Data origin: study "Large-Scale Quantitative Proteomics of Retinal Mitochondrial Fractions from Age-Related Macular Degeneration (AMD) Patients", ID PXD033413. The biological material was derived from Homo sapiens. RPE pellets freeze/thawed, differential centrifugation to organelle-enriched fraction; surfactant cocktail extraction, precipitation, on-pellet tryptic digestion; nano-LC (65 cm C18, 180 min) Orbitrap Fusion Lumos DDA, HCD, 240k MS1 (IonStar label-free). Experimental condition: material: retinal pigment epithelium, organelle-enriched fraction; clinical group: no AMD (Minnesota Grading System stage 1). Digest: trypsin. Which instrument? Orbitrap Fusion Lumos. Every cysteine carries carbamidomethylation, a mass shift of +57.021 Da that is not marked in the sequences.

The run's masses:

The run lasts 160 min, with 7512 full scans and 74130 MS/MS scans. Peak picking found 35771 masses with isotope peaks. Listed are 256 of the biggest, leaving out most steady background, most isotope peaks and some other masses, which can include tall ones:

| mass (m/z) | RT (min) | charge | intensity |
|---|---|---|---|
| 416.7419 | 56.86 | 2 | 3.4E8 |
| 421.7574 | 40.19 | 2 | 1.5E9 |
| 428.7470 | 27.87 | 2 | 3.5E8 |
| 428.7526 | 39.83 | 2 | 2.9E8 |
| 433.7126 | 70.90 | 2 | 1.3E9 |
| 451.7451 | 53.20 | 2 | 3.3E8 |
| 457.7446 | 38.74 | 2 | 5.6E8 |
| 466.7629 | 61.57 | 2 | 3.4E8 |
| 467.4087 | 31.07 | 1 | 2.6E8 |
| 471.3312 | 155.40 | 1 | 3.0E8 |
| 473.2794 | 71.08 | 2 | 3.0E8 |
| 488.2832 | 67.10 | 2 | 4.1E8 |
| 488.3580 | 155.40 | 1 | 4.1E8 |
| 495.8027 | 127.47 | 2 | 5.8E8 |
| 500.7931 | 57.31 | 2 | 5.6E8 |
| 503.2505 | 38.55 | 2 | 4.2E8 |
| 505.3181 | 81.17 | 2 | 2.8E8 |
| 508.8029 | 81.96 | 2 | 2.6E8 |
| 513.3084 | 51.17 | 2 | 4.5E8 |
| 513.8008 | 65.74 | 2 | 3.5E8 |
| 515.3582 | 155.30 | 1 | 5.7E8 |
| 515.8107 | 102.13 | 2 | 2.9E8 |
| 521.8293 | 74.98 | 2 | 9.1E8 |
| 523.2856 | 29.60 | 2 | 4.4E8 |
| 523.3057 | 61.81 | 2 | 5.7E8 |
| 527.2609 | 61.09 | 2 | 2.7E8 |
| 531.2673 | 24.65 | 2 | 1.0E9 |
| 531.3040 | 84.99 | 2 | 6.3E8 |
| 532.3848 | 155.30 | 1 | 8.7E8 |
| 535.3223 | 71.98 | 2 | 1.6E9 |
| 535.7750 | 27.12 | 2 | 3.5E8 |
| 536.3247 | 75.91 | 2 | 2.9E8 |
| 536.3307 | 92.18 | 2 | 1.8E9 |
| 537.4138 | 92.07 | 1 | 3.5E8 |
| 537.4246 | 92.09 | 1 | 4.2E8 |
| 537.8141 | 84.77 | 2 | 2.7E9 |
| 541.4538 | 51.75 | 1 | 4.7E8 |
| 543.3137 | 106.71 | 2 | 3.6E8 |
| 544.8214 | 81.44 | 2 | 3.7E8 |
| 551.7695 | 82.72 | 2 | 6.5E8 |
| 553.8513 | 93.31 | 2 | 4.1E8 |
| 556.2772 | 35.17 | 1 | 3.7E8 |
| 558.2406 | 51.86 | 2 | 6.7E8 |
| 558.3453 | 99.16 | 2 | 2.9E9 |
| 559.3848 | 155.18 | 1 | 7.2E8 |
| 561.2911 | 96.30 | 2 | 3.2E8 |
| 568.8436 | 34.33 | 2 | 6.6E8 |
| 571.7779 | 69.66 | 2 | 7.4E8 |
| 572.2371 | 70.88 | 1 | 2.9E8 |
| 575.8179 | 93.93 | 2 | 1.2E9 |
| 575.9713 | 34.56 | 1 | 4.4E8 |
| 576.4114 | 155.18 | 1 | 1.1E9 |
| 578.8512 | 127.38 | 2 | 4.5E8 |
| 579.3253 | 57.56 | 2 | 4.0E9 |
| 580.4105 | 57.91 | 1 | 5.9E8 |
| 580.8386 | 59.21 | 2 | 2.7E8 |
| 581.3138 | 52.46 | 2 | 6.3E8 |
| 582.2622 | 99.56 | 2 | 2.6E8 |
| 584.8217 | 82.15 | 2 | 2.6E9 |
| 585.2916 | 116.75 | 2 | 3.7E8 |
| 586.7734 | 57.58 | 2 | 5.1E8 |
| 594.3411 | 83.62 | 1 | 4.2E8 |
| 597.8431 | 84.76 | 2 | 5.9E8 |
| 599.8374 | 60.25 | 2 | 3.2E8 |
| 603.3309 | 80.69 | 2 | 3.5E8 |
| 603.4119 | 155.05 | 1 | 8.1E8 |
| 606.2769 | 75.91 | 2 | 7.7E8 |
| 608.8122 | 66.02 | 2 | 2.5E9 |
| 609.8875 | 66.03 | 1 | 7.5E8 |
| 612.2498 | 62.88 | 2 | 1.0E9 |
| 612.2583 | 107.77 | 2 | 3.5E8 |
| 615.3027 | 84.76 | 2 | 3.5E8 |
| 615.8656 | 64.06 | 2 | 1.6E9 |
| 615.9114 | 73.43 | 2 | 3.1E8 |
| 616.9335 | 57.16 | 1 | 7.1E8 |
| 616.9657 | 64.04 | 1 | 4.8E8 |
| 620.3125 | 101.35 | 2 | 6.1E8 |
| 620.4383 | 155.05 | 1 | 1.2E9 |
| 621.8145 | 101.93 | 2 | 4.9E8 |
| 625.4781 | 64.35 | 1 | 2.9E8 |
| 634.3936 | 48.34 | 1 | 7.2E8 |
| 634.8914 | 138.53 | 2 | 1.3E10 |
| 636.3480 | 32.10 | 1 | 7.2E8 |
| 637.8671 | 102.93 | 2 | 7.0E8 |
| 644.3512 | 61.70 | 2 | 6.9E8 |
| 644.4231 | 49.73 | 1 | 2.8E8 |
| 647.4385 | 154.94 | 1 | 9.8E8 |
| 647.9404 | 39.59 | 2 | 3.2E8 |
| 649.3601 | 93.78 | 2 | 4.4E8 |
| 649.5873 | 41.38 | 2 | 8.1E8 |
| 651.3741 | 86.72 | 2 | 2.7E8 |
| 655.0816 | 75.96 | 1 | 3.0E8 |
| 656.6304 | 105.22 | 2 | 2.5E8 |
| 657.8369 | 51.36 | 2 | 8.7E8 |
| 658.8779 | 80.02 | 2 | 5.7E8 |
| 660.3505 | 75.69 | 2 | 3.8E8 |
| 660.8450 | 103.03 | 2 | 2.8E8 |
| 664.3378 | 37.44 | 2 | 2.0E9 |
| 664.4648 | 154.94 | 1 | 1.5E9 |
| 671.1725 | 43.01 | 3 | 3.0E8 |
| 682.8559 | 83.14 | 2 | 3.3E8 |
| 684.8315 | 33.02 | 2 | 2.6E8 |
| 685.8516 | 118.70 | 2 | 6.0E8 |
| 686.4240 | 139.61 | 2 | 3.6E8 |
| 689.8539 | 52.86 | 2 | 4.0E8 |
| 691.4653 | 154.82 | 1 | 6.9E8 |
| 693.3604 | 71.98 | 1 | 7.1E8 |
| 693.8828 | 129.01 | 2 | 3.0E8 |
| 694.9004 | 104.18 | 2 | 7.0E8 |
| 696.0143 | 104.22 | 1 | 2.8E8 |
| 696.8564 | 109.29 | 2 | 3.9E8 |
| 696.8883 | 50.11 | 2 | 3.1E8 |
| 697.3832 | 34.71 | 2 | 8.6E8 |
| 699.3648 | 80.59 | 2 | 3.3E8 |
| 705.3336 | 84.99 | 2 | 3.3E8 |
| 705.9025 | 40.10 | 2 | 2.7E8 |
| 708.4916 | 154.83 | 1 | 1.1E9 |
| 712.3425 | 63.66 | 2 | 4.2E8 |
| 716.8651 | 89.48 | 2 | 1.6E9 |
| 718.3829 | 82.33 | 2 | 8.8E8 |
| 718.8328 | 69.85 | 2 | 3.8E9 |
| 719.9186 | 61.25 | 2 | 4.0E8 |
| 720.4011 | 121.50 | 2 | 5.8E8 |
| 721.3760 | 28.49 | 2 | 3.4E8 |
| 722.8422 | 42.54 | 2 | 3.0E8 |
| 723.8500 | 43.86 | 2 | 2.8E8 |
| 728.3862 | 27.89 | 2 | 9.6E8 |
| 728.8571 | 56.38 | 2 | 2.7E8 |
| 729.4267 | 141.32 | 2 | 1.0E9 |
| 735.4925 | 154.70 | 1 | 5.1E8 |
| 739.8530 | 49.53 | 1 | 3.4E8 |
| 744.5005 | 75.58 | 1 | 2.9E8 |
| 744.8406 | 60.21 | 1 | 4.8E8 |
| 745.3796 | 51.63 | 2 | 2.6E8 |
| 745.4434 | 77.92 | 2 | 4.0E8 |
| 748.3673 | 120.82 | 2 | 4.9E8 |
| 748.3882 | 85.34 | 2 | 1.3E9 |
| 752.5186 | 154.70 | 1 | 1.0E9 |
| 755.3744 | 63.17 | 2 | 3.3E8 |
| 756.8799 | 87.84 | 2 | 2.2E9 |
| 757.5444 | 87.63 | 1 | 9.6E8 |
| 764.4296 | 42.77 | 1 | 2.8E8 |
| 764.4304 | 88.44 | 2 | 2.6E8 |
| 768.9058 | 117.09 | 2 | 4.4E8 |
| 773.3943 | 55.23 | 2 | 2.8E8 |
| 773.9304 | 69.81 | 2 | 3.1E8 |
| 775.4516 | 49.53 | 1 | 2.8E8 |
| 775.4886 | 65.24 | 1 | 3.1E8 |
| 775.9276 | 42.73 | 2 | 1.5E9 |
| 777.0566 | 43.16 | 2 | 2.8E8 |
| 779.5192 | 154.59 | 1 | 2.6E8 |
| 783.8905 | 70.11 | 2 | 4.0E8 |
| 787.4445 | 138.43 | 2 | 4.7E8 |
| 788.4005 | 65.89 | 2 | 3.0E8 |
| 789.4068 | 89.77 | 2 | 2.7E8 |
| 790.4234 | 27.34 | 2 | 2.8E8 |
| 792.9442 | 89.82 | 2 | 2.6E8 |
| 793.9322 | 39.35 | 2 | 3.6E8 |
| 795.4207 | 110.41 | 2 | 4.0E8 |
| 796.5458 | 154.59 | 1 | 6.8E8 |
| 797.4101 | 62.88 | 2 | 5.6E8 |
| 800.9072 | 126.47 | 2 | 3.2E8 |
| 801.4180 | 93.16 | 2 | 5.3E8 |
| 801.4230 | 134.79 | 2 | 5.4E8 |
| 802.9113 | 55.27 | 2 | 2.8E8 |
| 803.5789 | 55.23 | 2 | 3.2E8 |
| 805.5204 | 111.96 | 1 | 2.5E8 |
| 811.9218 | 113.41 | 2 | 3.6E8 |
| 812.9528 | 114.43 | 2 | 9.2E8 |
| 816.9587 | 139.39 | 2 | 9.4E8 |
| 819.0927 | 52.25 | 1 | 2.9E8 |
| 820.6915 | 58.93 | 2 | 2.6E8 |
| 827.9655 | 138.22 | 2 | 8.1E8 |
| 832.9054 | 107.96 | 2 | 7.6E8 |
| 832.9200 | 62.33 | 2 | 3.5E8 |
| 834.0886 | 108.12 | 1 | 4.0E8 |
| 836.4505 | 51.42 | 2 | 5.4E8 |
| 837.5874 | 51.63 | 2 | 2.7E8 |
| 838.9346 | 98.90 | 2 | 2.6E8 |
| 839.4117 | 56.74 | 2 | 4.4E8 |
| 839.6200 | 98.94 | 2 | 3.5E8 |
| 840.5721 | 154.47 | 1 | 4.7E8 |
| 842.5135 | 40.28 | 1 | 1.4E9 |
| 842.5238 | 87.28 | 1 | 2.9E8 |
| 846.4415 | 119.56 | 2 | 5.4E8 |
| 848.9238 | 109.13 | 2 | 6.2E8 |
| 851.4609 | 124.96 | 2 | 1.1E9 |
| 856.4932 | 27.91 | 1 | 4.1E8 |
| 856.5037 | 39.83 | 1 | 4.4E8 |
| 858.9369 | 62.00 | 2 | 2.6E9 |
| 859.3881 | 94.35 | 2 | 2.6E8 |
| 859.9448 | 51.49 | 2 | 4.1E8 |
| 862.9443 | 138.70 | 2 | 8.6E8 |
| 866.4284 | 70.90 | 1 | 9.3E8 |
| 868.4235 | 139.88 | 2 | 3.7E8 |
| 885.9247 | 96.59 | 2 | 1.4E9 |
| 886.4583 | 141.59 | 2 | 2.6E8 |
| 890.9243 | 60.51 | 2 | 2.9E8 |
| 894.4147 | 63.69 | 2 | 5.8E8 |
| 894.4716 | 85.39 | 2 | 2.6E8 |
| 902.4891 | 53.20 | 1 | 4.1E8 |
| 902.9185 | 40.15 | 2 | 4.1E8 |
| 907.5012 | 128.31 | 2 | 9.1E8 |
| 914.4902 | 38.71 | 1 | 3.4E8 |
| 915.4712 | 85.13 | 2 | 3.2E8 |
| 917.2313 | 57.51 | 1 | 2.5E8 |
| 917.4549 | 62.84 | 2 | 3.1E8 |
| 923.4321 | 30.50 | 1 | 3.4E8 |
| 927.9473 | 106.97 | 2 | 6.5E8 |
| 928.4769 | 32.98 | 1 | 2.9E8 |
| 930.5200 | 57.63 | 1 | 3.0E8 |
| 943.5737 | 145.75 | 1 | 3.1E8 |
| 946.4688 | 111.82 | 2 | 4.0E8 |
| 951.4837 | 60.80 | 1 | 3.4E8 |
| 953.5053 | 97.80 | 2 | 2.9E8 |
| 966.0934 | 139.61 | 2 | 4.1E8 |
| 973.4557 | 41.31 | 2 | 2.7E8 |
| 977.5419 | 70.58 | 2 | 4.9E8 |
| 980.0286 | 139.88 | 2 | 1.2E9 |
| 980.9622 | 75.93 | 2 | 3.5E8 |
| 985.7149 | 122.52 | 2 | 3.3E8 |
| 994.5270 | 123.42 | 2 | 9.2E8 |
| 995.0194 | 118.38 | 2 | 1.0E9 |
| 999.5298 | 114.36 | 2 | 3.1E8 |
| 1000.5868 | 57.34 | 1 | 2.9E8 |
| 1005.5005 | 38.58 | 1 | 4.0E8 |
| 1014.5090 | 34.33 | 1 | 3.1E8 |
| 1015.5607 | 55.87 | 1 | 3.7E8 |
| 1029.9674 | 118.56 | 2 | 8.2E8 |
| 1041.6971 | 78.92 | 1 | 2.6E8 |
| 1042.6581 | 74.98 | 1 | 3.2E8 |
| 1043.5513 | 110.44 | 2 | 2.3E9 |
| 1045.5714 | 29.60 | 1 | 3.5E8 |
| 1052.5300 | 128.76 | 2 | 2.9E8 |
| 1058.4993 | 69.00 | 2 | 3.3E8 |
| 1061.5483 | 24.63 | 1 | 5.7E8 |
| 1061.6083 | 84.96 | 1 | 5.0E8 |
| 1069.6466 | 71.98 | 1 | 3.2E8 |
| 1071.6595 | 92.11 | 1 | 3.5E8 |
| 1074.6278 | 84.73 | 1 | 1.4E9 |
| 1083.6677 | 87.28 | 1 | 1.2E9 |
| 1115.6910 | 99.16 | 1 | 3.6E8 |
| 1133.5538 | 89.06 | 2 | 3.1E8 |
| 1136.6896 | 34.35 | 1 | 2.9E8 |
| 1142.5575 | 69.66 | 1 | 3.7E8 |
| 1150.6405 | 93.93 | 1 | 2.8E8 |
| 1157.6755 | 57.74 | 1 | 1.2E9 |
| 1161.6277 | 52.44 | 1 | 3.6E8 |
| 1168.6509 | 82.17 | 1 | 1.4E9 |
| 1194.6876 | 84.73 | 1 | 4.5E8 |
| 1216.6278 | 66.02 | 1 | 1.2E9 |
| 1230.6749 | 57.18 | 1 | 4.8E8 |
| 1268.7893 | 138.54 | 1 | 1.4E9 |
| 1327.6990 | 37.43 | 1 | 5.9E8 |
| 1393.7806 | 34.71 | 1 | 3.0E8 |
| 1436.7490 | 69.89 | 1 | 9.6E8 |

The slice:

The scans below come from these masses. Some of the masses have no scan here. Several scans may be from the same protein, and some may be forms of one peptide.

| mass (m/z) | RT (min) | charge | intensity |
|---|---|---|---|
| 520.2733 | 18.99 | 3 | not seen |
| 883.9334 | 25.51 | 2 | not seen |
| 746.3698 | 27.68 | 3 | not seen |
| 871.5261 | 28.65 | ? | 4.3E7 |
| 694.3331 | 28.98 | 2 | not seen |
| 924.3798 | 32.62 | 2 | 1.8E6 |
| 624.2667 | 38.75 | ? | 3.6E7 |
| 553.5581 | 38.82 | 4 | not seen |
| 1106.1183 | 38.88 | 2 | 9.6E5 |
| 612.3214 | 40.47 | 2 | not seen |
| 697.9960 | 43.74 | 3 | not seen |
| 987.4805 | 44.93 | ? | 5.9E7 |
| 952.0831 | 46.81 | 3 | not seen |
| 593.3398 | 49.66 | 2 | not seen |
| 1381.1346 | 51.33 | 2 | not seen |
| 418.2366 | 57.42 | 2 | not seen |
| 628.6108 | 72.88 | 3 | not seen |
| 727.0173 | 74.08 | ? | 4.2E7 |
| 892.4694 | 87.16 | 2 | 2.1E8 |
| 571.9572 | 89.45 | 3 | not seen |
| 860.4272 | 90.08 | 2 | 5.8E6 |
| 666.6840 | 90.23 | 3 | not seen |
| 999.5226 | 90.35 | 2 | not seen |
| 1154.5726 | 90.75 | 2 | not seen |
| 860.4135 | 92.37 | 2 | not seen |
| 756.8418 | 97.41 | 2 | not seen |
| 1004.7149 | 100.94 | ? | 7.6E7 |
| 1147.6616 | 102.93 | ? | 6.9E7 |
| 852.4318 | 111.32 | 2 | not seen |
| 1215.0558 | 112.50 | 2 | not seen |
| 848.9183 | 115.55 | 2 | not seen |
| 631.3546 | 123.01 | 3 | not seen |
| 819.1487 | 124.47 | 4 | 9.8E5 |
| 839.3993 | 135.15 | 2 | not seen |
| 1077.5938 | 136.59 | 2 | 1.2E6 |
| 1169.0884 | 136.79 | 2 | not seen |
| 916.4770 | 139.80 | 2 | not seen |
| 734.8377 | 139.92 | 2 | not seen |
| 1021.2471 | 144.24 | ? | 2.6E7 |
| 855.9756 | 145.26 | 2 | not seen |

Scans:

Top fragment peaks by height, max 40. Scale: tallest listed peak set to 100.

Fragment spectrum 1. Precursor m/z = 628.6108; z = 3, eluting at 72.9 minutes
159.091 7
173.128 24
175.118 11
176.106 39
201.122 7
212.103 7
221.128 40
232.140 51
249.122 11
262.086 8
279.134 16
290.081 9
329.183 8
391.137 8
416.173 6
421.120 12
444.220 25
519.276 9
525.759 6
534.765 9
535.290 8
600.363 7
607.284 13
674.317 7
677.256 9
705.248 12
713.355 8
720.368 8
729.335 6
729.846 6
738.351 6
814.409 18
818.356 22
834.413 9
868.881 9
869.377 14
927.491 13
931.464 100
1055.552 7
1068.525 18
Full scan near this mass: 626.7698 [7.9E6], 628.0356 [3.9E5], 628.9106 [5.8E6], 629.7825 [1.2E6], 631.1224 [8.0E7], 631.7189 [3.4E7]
Peptide call: FTCEMFHPNIYPDGR [0.99]
Protein: Ubiquitin-conjugating enzyme E2 G2 (UBE2G2, P60604)
Assignments: y1 175.118; int PN 212.103; a2 221.128; y2 232.140; b2 249.122; int TC 262.086; int CE 290.081; int MFH 416.173; int CEM 421.120; y4 444.220; y9-18^2+ 525.759; y9^2+ 534.765; y5 607.284; y6 720.368; y12-18^2+ 729.335; y13^2+ 818.356; y7 834.413; y14^2+ 868.881; y14^2+ M+1 869.377; y8 931.464; y9 1068.525

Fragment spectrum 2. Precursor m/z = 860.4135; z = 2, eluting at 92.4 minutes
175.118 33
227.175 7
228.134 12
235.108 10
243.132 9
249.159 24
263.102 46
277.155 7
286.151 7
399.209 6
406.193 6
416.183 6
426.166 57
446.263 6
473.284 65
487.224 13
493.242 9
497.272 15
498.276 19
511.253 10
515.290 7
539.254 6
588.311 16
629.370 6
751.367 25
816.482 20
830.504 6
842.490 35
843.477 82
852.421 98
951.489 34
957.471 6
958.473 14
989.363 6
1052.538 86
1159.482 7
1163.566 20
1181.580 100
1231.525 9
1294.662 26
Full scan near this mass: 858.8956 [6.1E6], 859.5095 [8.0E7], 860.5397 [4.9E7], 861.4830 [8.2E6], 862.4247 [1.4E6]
Peptide call: FDYIETVTYDGIQR [0.99]
Protein: Low-density lipoprotein receptor-related protein 2 (LRP2, P98164)
Assignments: y1 175.118; a2 235.108; int IE 243.132; int YI-28 249.159; b2 263.102; int YI 277.155; y2-17 286.151; b3 426.166; y4 473.284; a4 511.253; b4 539.254; y5 588.311; y6 751.367; y7 852.421; y8 951.489; y9 1052.538; y10-18 1163.566; y10 1181.580; y11 1294.662

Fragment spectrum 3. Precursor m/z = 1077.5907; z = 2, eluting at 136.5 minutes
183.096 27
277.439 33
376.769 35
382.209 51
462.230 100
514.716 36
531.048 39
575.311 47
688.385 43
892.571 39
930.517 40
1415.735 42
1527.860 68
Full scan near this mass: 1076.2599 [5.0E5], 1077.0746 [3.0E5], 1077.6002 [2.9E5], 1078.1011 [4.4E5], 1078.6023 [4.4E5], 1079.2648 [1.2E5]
Peptide call: LGTQVQLENLQELLLSNNK [0.90]
Protein: Toll-like receptor 3 (TLR3, O15455)
Assignments: b4-18 382.209; y4 462.230; y5 575.311; y6 688.385; y8 930.517; y13 1527.860

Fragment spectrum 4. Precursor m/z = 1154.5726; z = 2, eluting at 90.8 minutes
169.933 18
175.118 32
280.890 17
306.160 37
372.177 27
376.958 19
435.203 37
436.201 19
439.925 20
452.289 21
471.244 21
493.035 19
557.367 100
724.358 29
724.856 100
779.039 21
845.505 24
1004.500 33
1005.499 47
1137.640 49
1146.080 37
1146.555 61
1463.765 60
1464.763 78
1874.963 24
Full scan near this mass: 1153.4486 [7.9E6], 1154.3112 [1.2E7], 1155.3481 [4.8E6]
Peptide call: no reliable match

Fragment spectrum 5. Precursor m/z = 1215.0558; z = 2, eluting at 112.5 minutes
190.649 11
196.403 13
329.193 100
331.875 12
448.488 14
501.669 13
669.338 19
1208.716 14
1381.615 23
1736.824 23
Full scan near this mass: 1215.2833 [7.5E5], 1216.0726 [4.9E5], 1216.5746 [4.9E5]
Peptide call: LSPTMYGAQVSFFSEDAPGDPGR [0.60]
Protein: Phospholipid-transporting ATPase ABCA7 (ABCA7, Q8IZY2), if the peptide is right
Assignments: y3 329.193; y7 669.338; y13 1381.615

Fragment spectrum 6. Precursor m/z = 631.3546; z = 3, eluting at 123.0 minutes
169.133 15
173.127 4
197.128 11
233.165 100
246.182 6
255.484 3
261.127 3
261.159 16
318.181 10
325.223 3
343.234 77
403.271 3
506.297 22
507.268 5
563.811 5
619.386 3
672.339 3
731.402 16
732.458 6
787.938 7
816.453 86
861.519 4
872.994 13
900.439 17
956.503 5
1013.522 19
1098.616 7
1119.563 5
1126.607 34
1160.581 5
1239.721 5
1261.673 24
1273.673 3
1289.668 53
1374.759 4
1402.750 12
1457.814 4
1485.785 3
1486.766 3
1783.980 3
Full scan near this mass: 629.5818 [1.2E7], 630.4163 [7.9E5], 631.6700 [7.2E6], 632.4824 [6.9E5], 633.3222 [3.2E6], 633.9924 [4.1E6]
Peptide call: FLGLTERDVELLYPVK [0.99]
Protein: Epoxide hydrolase 1 (EPHX1, P07099)
Assignments: int PV-28 169.133; int PV 197.128; a2 233.165; y2 246.182; b2 261.159; b3 318.181; y3-18 325.223; y3 343.234; y4 506.297; b9-18^2+ 507.268; y5 619.386; y12^2+ 731.402; y6 732.458; y13^2+ 787.938; y14^2+ 816.453; y7 861.519; y15^2+ 872.994; b10 1160.581; b11 1273.673

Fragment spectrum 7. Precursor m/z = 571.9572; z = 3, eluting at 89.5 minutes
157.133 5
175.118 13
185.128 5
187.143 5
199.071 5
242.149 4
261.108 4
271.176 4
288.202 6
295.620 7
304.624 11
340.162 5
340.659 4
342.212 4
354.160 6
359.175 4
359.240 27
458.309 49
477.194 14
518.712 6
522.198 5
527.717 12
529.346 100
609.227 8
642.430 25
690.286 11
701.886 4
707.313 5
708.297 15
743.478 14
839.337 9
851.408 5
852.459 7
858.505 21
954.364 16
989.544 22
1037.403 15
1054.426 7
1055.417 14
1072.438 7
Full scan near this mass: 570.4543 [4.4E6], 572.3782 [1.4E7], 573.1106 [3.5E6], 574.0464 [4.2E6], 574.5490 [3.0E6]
Peptide call: QSEGHSVMDTLAVALR [0.99]
Protein: Rab effector MyRIP (MYRIP, Q8NFW9)
Assignments: int LA-28 157.133; y1 175.118; int LA 185.128; b2-17 199.071; int AVA 242.149; b5-18^2+ 261.108; y2-17 271.176; y2 288.202; b6-18^2+ 304.624; y3-17 342.212; b7-18^2+ 354.160; y3 359.240; y4 458.309; b9-18^2+ 477.194; b5-17 522.198; b10-18^2+ 527.717; y5 529.346; b6-17 609.227; y6 642.430; b7-18 707.313; b7-17 708.297; y7 743.478; b8-17 839.337; y8 858.505; b9-17 954.364; y9 989.544; b10-18 1054.426; b10-17 1055.417; b10 1072.438

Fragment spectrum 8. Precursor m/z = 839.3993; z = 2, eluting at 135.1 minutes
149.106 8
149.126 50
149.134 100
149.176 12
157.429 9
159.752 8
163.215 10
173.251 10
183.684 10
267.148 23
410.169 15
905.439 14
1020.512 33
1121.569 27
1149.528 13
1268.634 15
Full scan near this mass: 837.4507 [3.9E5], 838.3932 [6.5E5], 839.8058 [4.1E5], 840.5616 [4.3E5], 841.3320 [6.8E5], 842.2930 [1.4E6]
Peptide call: FFDFTGMTLDQSLR [0.60]
Protein: PH and SEC7 domain-containing protein 3 (PSD3, Q9NYI0), if the peptide is right
Assignments: a2 267.148; b3 410.169; y9 1020.512; y10 1121.569; y11 1268.634

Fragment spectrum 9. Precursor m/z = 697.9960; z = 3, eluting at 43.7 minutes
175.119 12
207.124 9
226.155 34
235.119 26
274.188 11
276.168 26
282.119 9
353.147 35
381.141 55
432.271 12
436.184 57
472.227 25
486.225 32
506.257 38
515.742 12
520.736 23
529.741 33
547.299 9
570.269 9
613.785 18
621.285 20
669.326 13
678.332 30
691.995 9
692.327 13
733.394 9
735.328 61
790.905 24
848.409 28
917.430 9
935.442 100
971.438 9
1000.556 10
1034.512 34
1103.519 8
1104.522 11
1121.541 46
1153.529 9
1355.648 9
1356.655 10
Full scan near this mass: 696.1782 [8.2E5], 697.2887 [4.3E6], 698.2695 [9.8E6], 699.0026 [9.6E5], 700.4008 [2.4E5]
Peptide call: (pyro)-QDGPMPKPHSVSLNDTETR [0.99]
Protein: Vesicle-associated membrane protein-associated protein A (VAPA, Q9P0L0)
Assignments: y1 175.119; int PH-28 207.124; int PK 226.155; int PH 235.119; y2 276.168; a4 353.147; b4 381.141; b9^2+ 486.225; y4 506.257; b10-18^2+ 520.736; b10^2+ 529.741; int PKPHS 547.299; b11-18^2+ 570.269; b12-18^2+ 613.785; y5 621.285; y12-18^2+ 669.326; y12^2+ 678.332; parent-18^3+ 691.995; parent-17^3+ 692.327; y6 735.328; y14^2+ 790.905; y7 848.409; y8-18 917.430; y8 935.442; b9 971.438; y9 1034.512; y10-17 1104.522; y10 1121.541; y12 1355.648; y12 M+1 1356.655

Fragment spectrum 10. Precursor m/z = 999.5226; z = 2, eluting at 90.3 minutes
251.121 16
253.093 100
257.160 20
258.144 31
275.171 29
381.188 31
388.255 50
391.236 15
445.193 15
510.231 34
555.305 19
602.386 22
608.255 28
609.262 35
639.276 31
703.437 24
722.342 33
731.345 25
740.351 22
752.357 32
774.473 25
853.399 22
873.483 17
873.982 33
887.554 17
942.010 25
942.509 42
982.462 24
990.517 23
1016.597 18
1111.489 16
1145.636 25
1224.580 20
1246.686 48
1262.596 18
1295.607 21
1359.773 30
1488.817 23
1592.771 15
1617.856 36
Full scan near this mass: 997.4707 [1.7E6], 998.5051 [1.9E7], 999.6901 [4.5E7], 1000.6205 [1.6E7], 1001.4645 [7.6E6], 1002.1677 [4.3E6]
Peptide call: DHKEELTEELATTILQK [0.99]
Protein: Rab effector MyRIP (MYRIP, Q8NFW9)
Assignments: b2 253.093; y2-18 257.160; y2-17 258.144; y2 275.171; b3 381.188; y3 388.255; b4 510.231; y5 602.386; b5 639.276; y6 703.437; b13-18^2+ 740.351; b6 752.357; y7 774.473; b7 853.399; y15^2+ 873.483; y15^2+ M+1 873.982; y8 887.554; y16^2+ 942.010; y16^2+ M+1 942.509; parent-18^2+ 990.517; y9 1016.597; b9 1111.489; y10 1145.636; b10 1224.580; y11 1246.686; b11 1295.607; y12 1359.773; y13 1488.817; b14-18 1592.771; y14 1617.856

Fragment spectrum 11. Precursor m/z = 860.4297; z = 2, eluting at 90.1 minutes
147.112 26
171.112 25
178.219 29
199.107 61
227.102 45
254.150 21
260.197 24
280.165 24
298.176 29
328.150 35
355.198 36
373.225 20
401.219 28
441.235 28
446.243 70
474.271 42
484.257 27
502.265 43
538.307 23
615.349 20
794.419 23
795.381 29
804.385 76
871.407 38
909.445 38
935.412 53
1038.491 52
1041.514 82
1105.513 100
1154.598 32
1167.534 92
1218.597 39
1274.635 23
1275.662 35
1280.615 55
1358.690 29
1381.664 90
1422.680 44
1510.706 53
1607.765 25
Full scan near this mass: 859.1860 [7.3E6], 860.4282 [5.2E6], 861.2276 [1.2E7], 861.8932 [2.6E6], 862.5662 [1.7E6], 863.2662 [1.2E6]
Peptide call: TPVGFIGLGNM(ox)GNPMAK [0.98]
Protein: 3-hydroxyisobutyrate dehydrogenase, mitochondrial (HIBADH, P31937)
Assignments: y1 147.112; a2 171.112; b2 199.107; int PVG 254.150; b3-18 280.165; b3 298.176; b4 355.198; int PVGF 401.219; y4 446.243; a5 474.271; b5-18 484.257; b5 502.265; b6 615.349; y9-64 871.407; y9 935.412; y11-64 1041.514; y11 1105.513; y12-64 1154.598; y12 1218.597; y14-64 1358.690; y14 1422.680
Likely also present: IPETLEEDQQFMLK/2 at m/z 860.93, with y2 260.197; b4 441.235; y4 538.307; y6 794.419; y7 909.445; y8 1038.491; y9 1167.534; y10 1280.615; y11 1381.664; y12 1510.706; y13 1607.765

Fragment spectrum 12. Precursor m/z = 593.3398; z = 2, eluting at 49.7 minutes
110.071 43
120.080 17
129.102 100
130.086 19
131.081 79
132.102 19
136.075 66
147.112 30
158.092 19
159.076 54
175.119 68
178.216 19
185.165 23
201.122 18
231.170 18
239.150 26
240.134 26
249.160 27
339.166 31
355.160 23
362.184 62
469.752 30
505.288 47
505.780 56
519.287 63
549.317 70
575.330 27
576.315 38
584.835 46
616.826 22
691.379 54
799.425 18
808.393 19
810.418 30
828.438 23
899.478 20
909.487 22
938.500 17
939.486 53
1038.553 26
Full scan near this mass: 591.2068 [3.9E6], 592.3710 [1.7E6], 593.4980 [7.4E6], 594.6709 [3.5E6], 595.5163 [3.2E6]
Peptide call: unassigned

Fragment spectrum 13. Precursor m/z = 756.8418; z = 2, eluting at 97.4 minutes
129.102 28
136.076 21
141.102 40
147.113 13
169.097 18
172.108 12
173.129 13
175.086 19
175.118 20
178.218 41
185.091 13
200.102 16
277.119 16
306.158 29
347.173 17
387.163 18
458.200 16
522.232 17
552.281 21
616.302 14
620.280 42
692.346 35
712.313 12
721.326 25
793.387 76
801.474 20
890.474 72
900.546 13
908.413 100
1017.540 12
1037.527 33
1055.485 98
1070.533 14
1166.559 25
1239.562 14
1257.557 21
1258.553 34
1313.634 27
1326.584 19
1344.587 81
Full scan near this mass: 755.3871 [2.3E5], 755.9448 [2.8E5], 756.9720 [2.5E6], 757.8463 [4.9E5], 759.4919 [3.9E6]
Peptide call: APSW(ox)FDTGLSEMR [0.90]
Protein: Alpha-crystallin B chain (CRYAB, P02511)
Assignments: a2 141.102; b2 169.097; y1 175.118; int PS 185.091; y2 306.158; int PSW(ox) 387.163; b4 458.200; y4 522.232; y10-18^2+ 620.280; y6 692.346; y12-18^2+ 712.313; y12^2+ 721.326; y7 793.387; y8 908.413; y9 1055.485; y10-18 1239.562; y10 1257.557; y11-18 1326.584; y11 1344.587

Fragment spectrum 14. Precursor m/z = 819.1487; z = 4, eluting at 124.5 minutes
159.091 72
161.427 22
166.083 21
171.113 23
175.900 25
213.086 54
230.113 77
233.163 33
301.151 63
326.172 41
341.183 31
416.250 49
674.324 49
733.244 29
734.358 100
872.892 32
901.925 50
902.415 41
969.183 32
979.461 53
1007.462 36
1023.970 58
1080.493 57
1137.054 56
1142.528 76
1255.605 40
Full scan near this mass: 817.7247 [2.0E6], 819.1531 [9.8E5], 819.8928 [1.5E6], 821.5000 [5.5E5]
Peptide call: TQAVGMWQVLLEDGVLNHVDQEHHFQDK [0.90]
Protein: Rap guanine nucleotide exchange factor 4 (RAPGEF4, Q8WZA2)
Assignments: immonium W 159.091; int AV 171.113; b2-17 213.086; b2 230.113; b3 301.151; y5 674.324; y15^2+ 901.925; b8 902.415; y17^2+ 1023.970; y18^2+ 1080.493; y19^2+ 1137.054

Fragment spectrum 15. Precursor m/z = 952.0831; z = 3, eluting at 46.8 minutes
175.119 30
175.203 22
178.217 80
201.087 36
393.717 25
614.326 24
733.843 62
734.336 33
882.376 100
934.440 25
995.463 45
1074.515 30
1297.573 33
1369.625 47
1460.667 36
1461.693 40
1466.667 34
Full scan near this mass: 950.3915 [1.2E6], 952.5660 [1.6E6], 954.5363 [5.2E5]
Peptide call: KPSAPHGYTCECPPNYLGPYCETR [0.60]
Protein: Cadherin EGF LAG seven-pass G-type receptor 2 (CELSR2, Q9HCU4), if the peptide is right
Assignments: y1 175.119; y12^2+ 733.843; y7 882.376; y8 995.463; y11 1369.625; y12 1466.667

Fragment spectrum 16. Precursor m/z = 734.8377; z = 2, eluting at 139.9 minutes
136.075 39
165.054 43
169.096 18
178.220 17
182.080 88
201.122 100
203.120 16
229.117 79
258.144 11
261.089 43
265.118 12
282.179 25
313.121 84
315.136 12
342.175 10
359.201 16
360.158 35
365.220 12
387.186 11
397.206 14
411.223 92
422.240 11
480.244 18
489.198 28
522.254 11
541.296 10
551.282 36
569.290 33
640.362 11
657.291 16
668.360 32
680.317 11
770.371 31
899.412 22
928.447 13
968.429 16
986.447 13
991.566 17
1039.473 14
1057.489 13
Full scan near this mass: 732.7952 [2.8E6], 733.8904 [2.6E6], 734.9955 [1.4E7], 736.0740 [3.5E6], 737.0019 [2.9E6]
Peptide call: DLMEPALESAVMY [0.99]
Protein: Rab effector MyRIP (MYRIP, Q8NFW9)
Assignments: immonium Y 136.075; int PA 169.096; y1 182.080; a2 201.122; b2 229.117; int SAV 258.144; int ME 261.089; int PAL 282.179; y2 313.121; b3 360.158; int ESAV 387.186; int EPAL 411.223; b4 489.198; int PALESA 569.290; b6 657.291; b7 770.371; b8 899.412; b9-18 968.429; b9 986.447; b10-18 1039.473; b10 1057.489

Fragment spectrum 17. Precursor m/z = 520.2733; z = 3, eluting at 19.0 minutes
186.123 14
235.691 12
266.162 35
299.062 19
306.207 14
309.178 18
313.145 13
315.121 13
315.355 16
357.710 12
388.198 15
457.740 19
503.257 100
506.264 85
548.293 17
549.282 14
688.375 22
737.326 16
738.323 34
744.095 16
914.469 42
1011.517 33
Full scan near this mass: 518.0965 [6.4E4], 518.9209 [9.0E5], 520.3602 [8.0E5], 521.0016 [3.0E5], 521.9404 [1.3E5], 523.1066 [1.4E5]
Peptide call: HKNPAPPEGKPSSGR [0.90]
Protein: BLOC-1-related complex subunit 6 (BORCS6, Q96GS4)
Assignments: int GK 186.123; b2 266.162; y4-18 388.198; y9^2+ 457.740; y5 503.257; y10^2+ 506.264; b5 548.293; y7 688.375; y9 914.469; y10 1011.517

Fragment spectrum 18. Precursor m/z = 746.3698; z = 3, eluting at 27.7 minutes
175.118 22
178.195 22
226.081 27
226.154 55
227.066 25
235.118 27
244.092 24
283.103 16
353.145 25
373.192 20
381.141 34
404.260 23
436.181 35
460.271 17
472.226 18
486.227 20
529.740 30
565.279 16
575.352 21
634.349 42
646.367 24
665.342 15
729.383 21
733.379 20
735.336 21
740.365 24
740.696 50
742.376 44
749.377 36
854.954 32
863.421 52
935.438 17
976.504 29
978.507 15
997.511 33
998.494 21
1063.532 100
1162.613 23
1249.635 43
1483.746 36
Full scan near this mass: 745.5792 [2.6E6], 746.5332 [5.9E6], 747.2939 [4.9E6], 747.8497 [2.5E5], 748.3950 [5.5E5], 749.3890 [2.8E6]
Peptide call: QDGPMPKPHSVSLNDTETRK [0.99]
Protein: Vesicle-associated membrane protein-associated protein A (VAPA, Q9P0L0)
Assignments: b2-18 226.081; int PK 226.154; b2-17 227.066; int PH 235.118; b2 244.092; b3-18 283.103; b4-17 381.141; y3 404.260; b9-17^2+ 486.227; b10-17^2+ 529.740; y5 634.349; int PKPHSV 646.367; y18^3+ 665.342; y13-18^2+ 733.379; parent-18^3+ 740.365; parent-17^3+ 740.696; y13^2+ 742.376; y6 749.377; y15^2+ 854.954; y7 863.421; y8 976.504; y18^2+ 997.511; y9 1063.532; y10 1162.613; y11 1249.635; y13 1483.746

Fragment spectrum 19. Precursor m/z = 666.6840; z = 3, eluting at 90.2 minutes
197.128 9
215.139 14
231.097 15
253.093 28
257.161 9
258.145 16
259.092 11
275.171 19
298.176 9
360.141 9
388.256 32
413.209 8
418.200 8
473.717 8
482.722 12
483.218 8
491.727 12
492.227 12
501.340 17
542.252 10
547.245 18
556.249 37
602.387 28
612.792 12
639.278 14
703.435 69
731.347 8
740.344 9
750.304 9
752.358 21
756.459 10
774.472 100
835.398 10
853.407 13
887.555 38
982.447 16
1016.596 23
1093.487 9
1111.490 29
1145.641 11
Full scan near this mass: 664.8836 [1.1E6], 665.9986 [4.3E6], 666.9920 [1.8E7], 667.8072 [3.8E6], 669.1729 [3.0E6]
The same neutral mass as scan 10, at another charge and at about the same time. The peaks in common include scan 10's y2, y3, y5, y6, y7, y8, y9 and y10.
Peptide call: DHKEELTEELATTILQK [0.99]
Protein: Rab effector MyRIP (MYRIP, Q8NFW9)
Assignments: int LT-18 197.128; int LT 215.139; int TE 231.097; b2 253.093; y2-18 257.161; y2-17 258.145; int EE 259.092; y2 275.171; int TEE 360.141; y3 388.256; b7-18^2+ 418.200; b8-18^2+ 482.722; b8-17^2+ 483.218; b8^2+ 491.727; b8^2+ M+1 492.227; y4 501.340; b9-18^2+ 547.245; b9^2+ 556.249; y5 602.387; b10^2+ 612.792; b5 639.278; y6 703.435; b6 752.358; y7-18 756.459; y7 774.472; b7-18 835.398; b7 853.407; y8 887.555; b8 982.447; y9 1016.596; b9-18 1093.487; b9 1111.490; y10 1145.641

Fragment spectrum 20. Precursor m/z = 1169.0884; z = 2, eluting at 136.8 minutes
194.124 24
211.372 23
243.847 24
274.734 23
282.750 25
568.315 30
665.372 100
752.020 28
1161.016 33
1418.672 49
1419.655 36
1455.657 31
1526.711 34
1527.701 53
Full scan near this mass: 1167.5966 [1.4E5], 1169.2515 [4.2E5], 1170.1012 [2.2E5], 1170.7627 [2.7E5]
Peptide call: LSLSPISLAESWEDGSPPPQAR [0.60]
Protein: Uncharacterized protein C1orf226 (C1orf226, A1L170), if the peptide is right
Assignments: y5 568.315; y6 665.372; y13 1455.657; y14 1526.711; y14 M+1 1527.701

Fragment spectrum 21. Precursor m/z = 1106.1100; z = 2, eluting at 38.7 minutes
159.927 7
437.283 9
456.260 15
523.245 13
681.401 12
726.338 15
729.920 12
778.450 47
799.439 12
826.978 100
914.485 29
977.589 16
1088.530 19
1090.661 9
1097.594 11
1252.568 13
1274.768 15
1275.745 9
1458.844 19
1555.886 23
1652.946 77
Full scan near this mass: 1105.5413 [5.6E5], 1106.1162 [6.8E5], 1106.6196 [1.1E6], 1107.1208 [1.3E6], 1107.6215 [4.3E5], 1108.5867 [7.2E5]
Peptide call: ESVAATPPPSPSLPAKPKPPSR [0.90]
Protein: Low-density lipoprotein receptor-related protein 2 (LRP2, P98164)
Assignments: y4 456.260; y6 681.401; y14^2+ 729.920; y15^2+ 778.450; y16^2+ 826.978; y9 977.589; y10 1090.661; parent-17^2+ 1097.594; y12 1274.768; y14 1458.844; y15 1555.886; y16 1652.946

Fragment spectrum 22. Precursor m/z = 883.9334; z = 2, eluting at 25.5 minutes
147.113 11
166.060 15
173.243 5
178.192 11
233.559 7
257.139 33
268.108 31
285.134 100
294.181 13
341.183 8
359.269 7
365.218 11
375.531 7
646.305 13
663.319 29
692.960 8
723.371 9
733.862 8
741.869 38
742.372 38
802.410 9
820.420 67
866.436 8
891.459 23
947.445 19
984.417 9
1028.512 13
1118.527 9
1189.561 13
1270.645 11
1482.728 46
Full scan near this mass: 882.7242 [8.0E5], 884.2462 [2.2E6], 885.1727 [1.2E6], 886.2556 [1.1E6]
Peptide call: FHPDKNHAPGATEAFK [0.99]
Protein: DnaJ homolog subfamily B member 12 (DNAJB12, Q9NXW2)
Assignments: y1 147.113; a2 257.139; b2 285.134; y2 294.181; int PDK 341.183; y3 365.218; int PDKNHA 663.319; y7 723.371; y14^2+ 741.869; y14^2+ M+1 742.372; y8-18 802.410; y8 820.420; y9 891.459; b8 947.445; y10 1028.512; y12 1270.645; y14 1482.728

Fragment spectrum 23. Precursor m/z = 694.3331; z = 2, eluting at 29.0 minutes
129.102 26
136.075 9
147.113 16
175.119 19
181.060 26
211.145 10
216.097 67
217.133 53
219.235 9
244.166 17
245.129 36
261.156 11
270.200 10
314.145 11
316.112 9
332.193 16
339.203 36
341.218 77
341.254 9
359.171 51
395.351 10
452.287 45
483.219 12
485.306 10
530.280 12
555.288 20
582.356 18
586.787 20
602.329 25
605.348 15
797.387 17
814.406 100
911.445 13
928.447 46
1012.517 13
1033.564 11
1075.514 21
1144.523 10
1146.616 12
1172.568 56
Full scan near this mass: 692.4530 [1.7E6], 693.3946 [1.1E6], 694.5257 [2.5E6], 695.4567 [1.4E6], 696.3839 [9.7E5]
Peptide call: SQPFNPDAAQANK [0.99]
Protein: Rap guanine nucleotide exchange factor 4 (RAPGEF4, Q8WZA2)
Assignments: y1-18 129.102; y1 147.113; b2 216.097; y2 261.156; int QAN 314.145; y3 332.193; int PFN 359.171; int PDAAQ 483.219; y11^2+ 586.787; y6 602.329; y8 814.406; y9 928.447; y10 1075.514; y11 1172.568

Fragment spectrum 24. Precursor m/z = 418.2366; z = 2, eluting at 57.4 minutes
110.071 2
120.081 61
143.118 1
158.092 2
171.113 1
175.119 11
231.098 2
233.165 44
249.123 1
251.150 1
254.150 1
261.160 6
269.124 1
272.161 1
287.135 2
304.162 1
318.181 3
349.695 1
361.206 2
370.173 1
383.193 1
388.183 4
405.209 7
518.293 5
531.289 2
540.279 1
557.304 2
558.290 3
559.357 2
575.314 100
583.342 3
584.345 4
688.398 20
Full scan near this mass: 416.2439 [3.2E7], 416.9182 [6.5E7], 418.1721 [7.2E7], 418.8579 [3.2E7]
Peptide call: FLGLTER [0.99]
Protein: Epoxide hydrolase 1 (EPHX1, P07099)
Assignments: immonium F 120.081; int LG-28 143.118; y1-17 158.092; int LG 171.113; y1 175.119; int TE 231.098; a2 233.165; int GLT-18 254.150; b2 261.160; int GLT 272.161; y2-17 287.135; y2 304.162; b3 318.181; y3-17 388.183; y3 405.209; y4 518.293; y5-18 557.304; y5-17 558.290; y5 575.314; y6 688.398

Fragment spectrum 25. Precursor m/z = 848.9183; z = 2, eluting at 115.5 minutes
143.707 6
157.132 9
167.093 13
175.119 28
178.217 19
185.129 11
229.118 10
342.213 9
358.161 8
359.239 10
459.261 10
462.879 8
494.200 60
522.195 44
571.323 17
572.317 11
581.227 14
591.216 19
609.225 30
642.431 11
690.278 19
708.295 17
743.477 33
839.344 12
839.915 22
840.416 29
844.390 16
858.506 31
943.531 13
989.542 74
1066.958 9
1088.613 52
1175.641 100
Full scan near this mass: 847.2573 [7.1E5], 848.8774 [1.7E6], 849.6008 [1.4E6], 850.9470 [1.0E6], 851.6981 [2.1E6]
Relative to scan 7, this peptide measures about 17.03 Da lighter. The peaks in common include scan 7's y1, y3, y6, y7, y8 and y9.
Peptide call: (pyro)-QSEGHSVMDTLAVALR [0.99]
Protein: Rab effector MyRIP (MYRIP, Q8NFW9)
Assignments: int LA-28 157.132; y1 175.119; int LA 185.129; y3-17 342.213; y3 359.239; a5 494.200; b5 522.195; a6 581.227; b6-18 591.216; b6 609.225; y6 642.431; b7-18 690.278; b7 708.295; y7 743.477; b8 839.344; parent-18^2+ 839.915; parent-17^2+ 840.416; y8 858.506; y9 989.542; y10 1088.613; y11 1175.641

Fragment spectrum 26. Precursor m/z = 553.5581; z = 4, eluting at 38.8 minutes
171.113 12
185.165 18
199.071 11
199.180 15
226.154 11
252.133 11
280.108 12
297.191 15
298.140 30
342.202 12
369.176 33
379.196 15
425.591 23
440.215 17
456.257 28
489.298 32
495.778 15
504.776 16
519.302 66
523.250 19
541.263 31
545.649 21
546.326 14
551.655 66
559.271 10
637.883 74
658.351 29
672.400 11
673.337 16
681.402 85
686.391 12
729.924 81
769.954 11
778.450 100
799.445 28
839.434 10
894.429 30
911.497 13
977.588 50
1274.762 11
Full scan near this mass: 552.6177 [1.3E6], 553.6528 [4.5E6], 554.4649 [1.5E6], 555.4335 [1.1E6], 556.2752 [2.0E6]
Same neutral mass as scan 21, at another charge and at about the same time. Shared peaks include that scan's y4, y6, y9, y12, y14^2+ and y15^2+.
Peptide call: ESVAATPPPSPSLPAKPKPPSR [0.90]
Protein: Low-density lipoprotein receptor-related protein 2 (LRP2, P98164)
Assignments: int VA 171.113; b2-18 199.071; int KP 226.154; int PAK 297.191; b3-18 298.140; b4-18 369.176; int PPPS 379.196; y12^3+ 425.591; b5-18 440.215; y4 456.257; y9^2+ 489.298; y15^3+ 519.302; b6-18 541.263; y16^3+ 551.655; b6 559.271; y12^2+ 637.883; y6 681.402; y14^2+ 729.924; y15^2+ 778.450; y9 977.588; y12 1274.762

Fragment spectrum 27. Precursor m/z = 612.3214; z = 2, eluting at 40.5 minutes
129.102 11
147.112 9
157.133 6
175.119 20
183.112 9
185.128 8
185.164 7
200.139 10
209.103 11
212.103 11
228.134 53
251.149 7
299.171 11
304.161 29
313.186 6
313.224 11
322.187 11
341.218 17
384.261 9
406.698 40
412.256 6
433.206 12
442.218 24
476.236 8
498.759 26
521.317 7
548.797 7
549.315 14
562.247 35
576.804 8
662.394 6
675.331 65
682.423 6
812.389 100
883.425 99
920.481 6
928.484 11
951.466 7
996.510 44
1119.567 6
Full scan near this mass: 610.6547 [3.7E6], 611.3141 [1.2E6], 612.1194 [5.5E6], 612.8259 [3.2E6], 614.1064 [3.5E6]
Peptide call: AGVLAHLEEER [0.99]
Protein: Myosin-10 (MYH10, P35580) (or a close relative)
Assignments: int LA-28 157.133; y1 175.119; int LA 185.128; a3 200.139; int AH 209.103; b3 228.134; int HL 251.149; y2 304.161; a4 313.224; int LAH 322.187; b4 341.218; a5 384.261; y6^2+ 406.698; b5 412.256; y3 433.206; y7^2+ 442.218; y8^2+ 498.759; a6 521.317; b6 549.315; y4 562.247; y10^2+ 576.804; b7 662.394; y5 675.331; y6 812.389; y7 883.425; b9 920.481; y8 996.510

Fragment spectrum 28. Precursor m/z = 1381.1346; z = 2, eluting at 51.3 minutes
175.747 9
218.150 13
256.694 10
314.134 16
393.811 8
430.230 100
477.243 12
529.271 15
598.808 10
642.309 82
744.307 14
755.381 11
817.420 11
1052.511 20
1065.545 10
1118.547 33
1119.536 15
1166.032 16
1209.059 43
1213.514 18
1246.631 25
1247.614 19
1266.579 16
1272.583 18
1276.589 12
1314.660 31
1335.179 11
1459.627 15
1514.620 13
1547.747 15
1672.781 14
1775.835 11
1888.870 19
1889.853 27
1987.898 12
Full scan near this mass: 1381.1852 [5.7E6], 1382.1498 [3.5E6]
Peptide call: unknown

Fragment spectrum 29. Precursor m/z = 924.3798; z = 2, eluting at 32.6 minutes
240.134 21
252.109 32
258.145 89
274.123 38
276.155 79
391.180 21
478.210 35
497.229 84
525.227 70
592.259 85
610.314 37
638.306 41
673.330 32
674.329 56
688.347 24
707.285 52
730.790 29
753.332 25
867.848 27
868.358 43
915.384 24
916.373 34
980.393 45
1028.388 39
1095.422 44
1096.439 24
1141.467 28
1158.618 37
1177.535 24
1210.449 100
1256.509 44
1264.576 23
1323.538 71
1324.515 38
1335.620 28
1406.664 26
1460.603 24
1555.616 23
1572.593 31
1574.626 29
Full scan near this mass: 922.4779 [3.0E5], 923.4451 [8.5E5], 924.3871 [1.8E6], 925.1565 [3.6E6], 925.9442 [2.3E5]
Peptide call: LCNHLDDCLDNSDEK [0.99]
Protein: Low-density lipoprotein receptor-related protein 2 (LRP2, P98164)
Assignments: int NH 252.109; y2-18 258.145; b2 274.123; y2 276.155; y3 391.180; y4 478.210; a4 497.229; b4 525.227; y5 592.259; a5 610.314; b5 638.306; y6 707.285; y12^2+ 730.790; b6 753.332; y14^2+ 867.848; b7 868.358; parent-18^2+ 915.384; y8 980.393; b8 1028.388; y9 1095.422; b9 1141.467; y10 1210.449; b10 1256.509; y11 1323.538; y12 1460.603; b13 1572.593; y13 1574.626

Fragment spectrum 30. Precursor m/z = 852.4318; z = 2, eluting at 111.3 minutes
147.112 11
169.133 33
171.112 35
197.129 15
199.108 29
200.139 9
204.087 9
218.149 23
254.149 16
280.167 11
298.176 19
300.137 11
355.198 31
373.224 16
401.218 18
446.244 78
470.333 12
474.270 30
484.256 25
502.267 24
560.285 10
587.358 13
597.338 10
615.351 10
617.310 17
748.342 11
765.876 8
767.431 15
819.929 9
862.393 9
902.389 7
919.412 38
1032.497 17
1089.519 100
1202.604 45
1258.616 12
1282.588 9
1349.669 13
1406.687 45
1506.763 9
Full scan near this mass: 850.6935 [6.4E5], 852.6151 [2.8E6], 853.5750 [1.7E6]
Relative to scan 11, the neutral mass is about 16.00 Da lighter. The peaks in common include that scan's b2, b3, b4, b5, b6, y1 and y4. Moved by the same mass: scan 11's y9 to 919.412, y11 to 1089.519, y12 to 1202.604, y14 to 1406.687.
Peptide call: TPVGFIGLGNMGNPMAK [0.99]
Protein: 3-hydroxyisobutyrate dehydrogenase, mitochondrial (HIBADH, P31937)
Assignments: y1 147.112; int PV-28 169.133; a2 171.112; int PV 197.129; b2 199.108; y2-18 200.139; y2 218.149; int PVG 254.149; b3-18 280.167; b3 298.176; int PMA 300.137; b4 355.198; int PVGF 401.218; y4 446.244; a5 474.270; b5-18 484.256; b5 502.267; y5 560.285; a6 587.358; b6-18 597.338; b6 615.351; y6 617.310; y7 748.342; y8 862.393; y9-17 902.389; y9 919.412; y10 1032.497; y11 1089.519; y12 1202.604; b13 1258.616; y13 1349.669; y14 1406.687

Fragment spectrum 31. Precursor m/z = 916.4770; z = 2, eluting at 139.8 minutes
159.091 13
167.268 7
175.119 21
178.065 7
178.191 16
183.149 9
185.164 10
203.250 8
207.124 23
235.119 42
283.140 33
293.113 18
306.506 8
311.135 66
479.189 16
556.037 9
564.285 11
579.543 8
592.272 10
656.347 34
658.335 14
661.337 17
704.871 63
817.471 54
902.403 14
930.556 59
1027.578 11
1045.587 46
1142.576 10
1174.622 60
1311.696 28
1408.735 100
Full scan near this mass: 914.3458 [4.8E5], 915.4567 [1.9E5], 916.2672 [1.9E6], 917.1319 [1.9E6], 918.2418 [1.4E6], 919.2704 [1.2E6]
Peptide call: (pyro)-QAGALPHEDLPFWLVR [0.99]
Protein: Lipase maturation factor 2 (LMF2, Q9BU23)
Assignments: immonium W 159.091; y1 175.119; int PH-28 207.124; int PH 235.119; a4 283.140; b4 311.135; int PHED 479.189; int PHEDL 592.272; y10^2+ 656.347; b7 658.335; y11^2+ 704.871; y6 817.471; b9 902.403; y7 930.556; y8-18 1027.578; y8 1045.587; y9 1174.622; y10 1311.696; y11 1408.735

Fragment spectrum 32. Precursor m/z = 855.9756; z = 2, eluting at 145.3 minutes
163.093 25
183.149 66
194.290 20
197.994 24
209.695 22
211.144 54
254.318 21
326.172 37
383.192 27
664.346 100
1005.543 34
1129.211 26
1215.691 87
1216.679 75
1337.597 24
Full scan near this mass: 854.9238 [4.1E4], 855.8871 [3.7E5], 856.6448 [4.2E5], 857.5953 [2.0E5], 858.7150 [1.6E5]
Peptide call: ADVPLPLDLLPSFWK [0.90]
Protein: Probable E3 ubiquitin-protein ligase HECTD4 (HECTD4, Q9Y4D8)
Assignments: int PLD 326.172; b4 383.192; y5 664.346; y8 1005.543; y10 1215.691

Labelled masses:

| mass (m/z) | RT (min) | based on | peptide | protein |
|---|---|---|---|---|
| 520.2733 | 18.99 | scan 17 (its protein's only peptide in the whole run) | HKNPAPPEGKPSSGR | BORCS6 (rests on one peptide) |
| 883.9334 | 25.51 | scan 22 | FHPDKNHAPGATEAFK | DNAJB12 |
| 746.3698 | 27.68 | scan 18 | QDGPMPKPHSVSLNDTETRK | VAPA |
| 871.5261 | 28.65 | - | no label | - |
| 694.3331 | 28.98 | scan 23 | SQPFNPDAAQANK | RAPGEF4 |
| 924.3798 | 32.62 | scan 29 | LCNHLDDCLDNSDEK | LRP2 |
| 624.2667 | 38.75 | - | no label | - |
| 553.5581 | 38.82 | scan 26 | ESVAATPPPSPSLPAKPKPPSR | LRP2 |
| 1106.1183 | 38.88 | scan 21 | ESVAATPPPSPSLPAKPKPPSR | LRP2 |
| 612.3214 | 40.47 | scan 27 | AGVLAHLEEER | MYH10 (or a close relative) |
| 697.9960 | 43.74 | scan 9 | (pyro)-QDGPMPKPHSVSLNDTETR | VAPA |
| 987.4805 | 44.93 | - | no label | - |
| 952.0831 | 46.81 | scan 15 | KPSAPHGYTCECPPNYLGPYCETR (uncertain) | CELSR2, if the peptide is right |
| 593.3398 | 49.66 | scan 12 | no label | - |
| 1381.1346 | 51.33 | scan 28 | no label | - |
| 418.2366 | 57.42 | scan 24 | FLGLTER | EPHX1 |
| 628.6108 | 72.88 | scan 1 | FTCEMFHPNIYPDGR | UBE2G2 |
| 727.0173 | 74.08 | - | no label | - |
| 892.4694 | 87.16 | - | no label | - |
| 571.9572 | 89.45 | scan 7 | QSEGHSVMDTLAVALR | MYRIP |
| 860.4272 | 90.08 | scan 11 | TPVGFIGLGNM(ox)GNPMAK | HIBADH |
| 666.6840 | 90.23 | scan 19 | DHKEELTEELATTILQK | MYRIP |
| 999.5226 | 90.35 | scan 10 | DHKEELTEELATTILQK | MYRIP |
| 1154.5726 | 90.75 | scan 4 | no label | - |
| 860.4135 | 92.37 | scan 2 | FDYIETVTYDGIQR | LRP2 |
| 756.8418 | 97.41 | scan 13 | APSW(ox)FDTGLSEMR | CRYAB |
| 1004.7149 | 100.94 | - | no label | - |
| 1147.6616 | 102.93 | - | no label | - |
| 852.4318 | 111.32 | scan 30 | TPVGFIGLGNMGNPMAK | HIBADH |
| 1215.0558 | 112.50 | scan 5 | LSPTMYGAQVSFFSEDAPGDPGR (uncertain) | ABCA7, if the peptide is right |
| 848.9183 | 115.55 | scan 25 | (pyro)-QSEGHSVMDTLAVALR | MYRIP |
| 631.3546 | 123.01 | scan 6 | FLGLTERDVELLYPVK | EPHX1 |
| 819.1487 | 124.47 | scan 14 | TQAVGMWQVLLEDGVLNHVDQEHHFQDK | RAPGEF4 |
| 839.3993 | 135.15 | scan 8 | FFDFTGMTLDQSLR (uncertain) | PSD3, if the peptide is right |
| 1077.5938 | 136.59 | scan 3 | LGTQVQLENLQELLLSNNK | TLR3 |
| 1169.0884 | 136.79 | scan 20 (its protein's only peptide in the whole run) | LSLSPISLAESWEDGSPPPQAR (uncertain) | C1orf226, if the peptide is right (rests on one peptide) |
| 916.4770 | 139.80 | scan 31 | (pyro)-QAGALPHEDLPFWLVR | LMF2 |
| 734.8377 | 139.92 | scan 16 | DLMEPALESAVMY | MYRIP |
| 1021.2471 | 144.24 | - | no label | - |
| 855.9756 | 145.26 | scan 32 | ADVPLPLDLLPSFWK | HECTD4 |

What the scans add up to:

- Scans 2, 21, 26 and 29: 3 peptides of Low-density lipoprotein receptor-related protein 2 (LRP2, P98164). These scans cover residues 578-591, 3093-3107 and 4607-4628 of its 4655 residues.
- Scans 6 and 24: 2 peptides of Epoxide hydrolase 1 (EPHX1, P07099). These scans cover residues 271-286 of its 455 residues.
- Scans 7, 10, 16, 19 and 25: 3 peptides of Rab effector MyRIP (MYRIP, Q8NFW9). These scans cover residues 181-196, 227-243 and 847-859 of its 859 residues.
- Scans 9 and 18: 2 peptides of Vesicle-associated membrane protein-associated protein A (VAPA, Q9P0L0). These scans cover residues 155-174 of its 249 residues.
- Scans 14 and 23: 2 peptides of Rap guanine nucleotide exchange factor 4 (RAPGEF4, Q8WZA2). These scans cover residues 256-283 and 966-978 of its 1011 residues.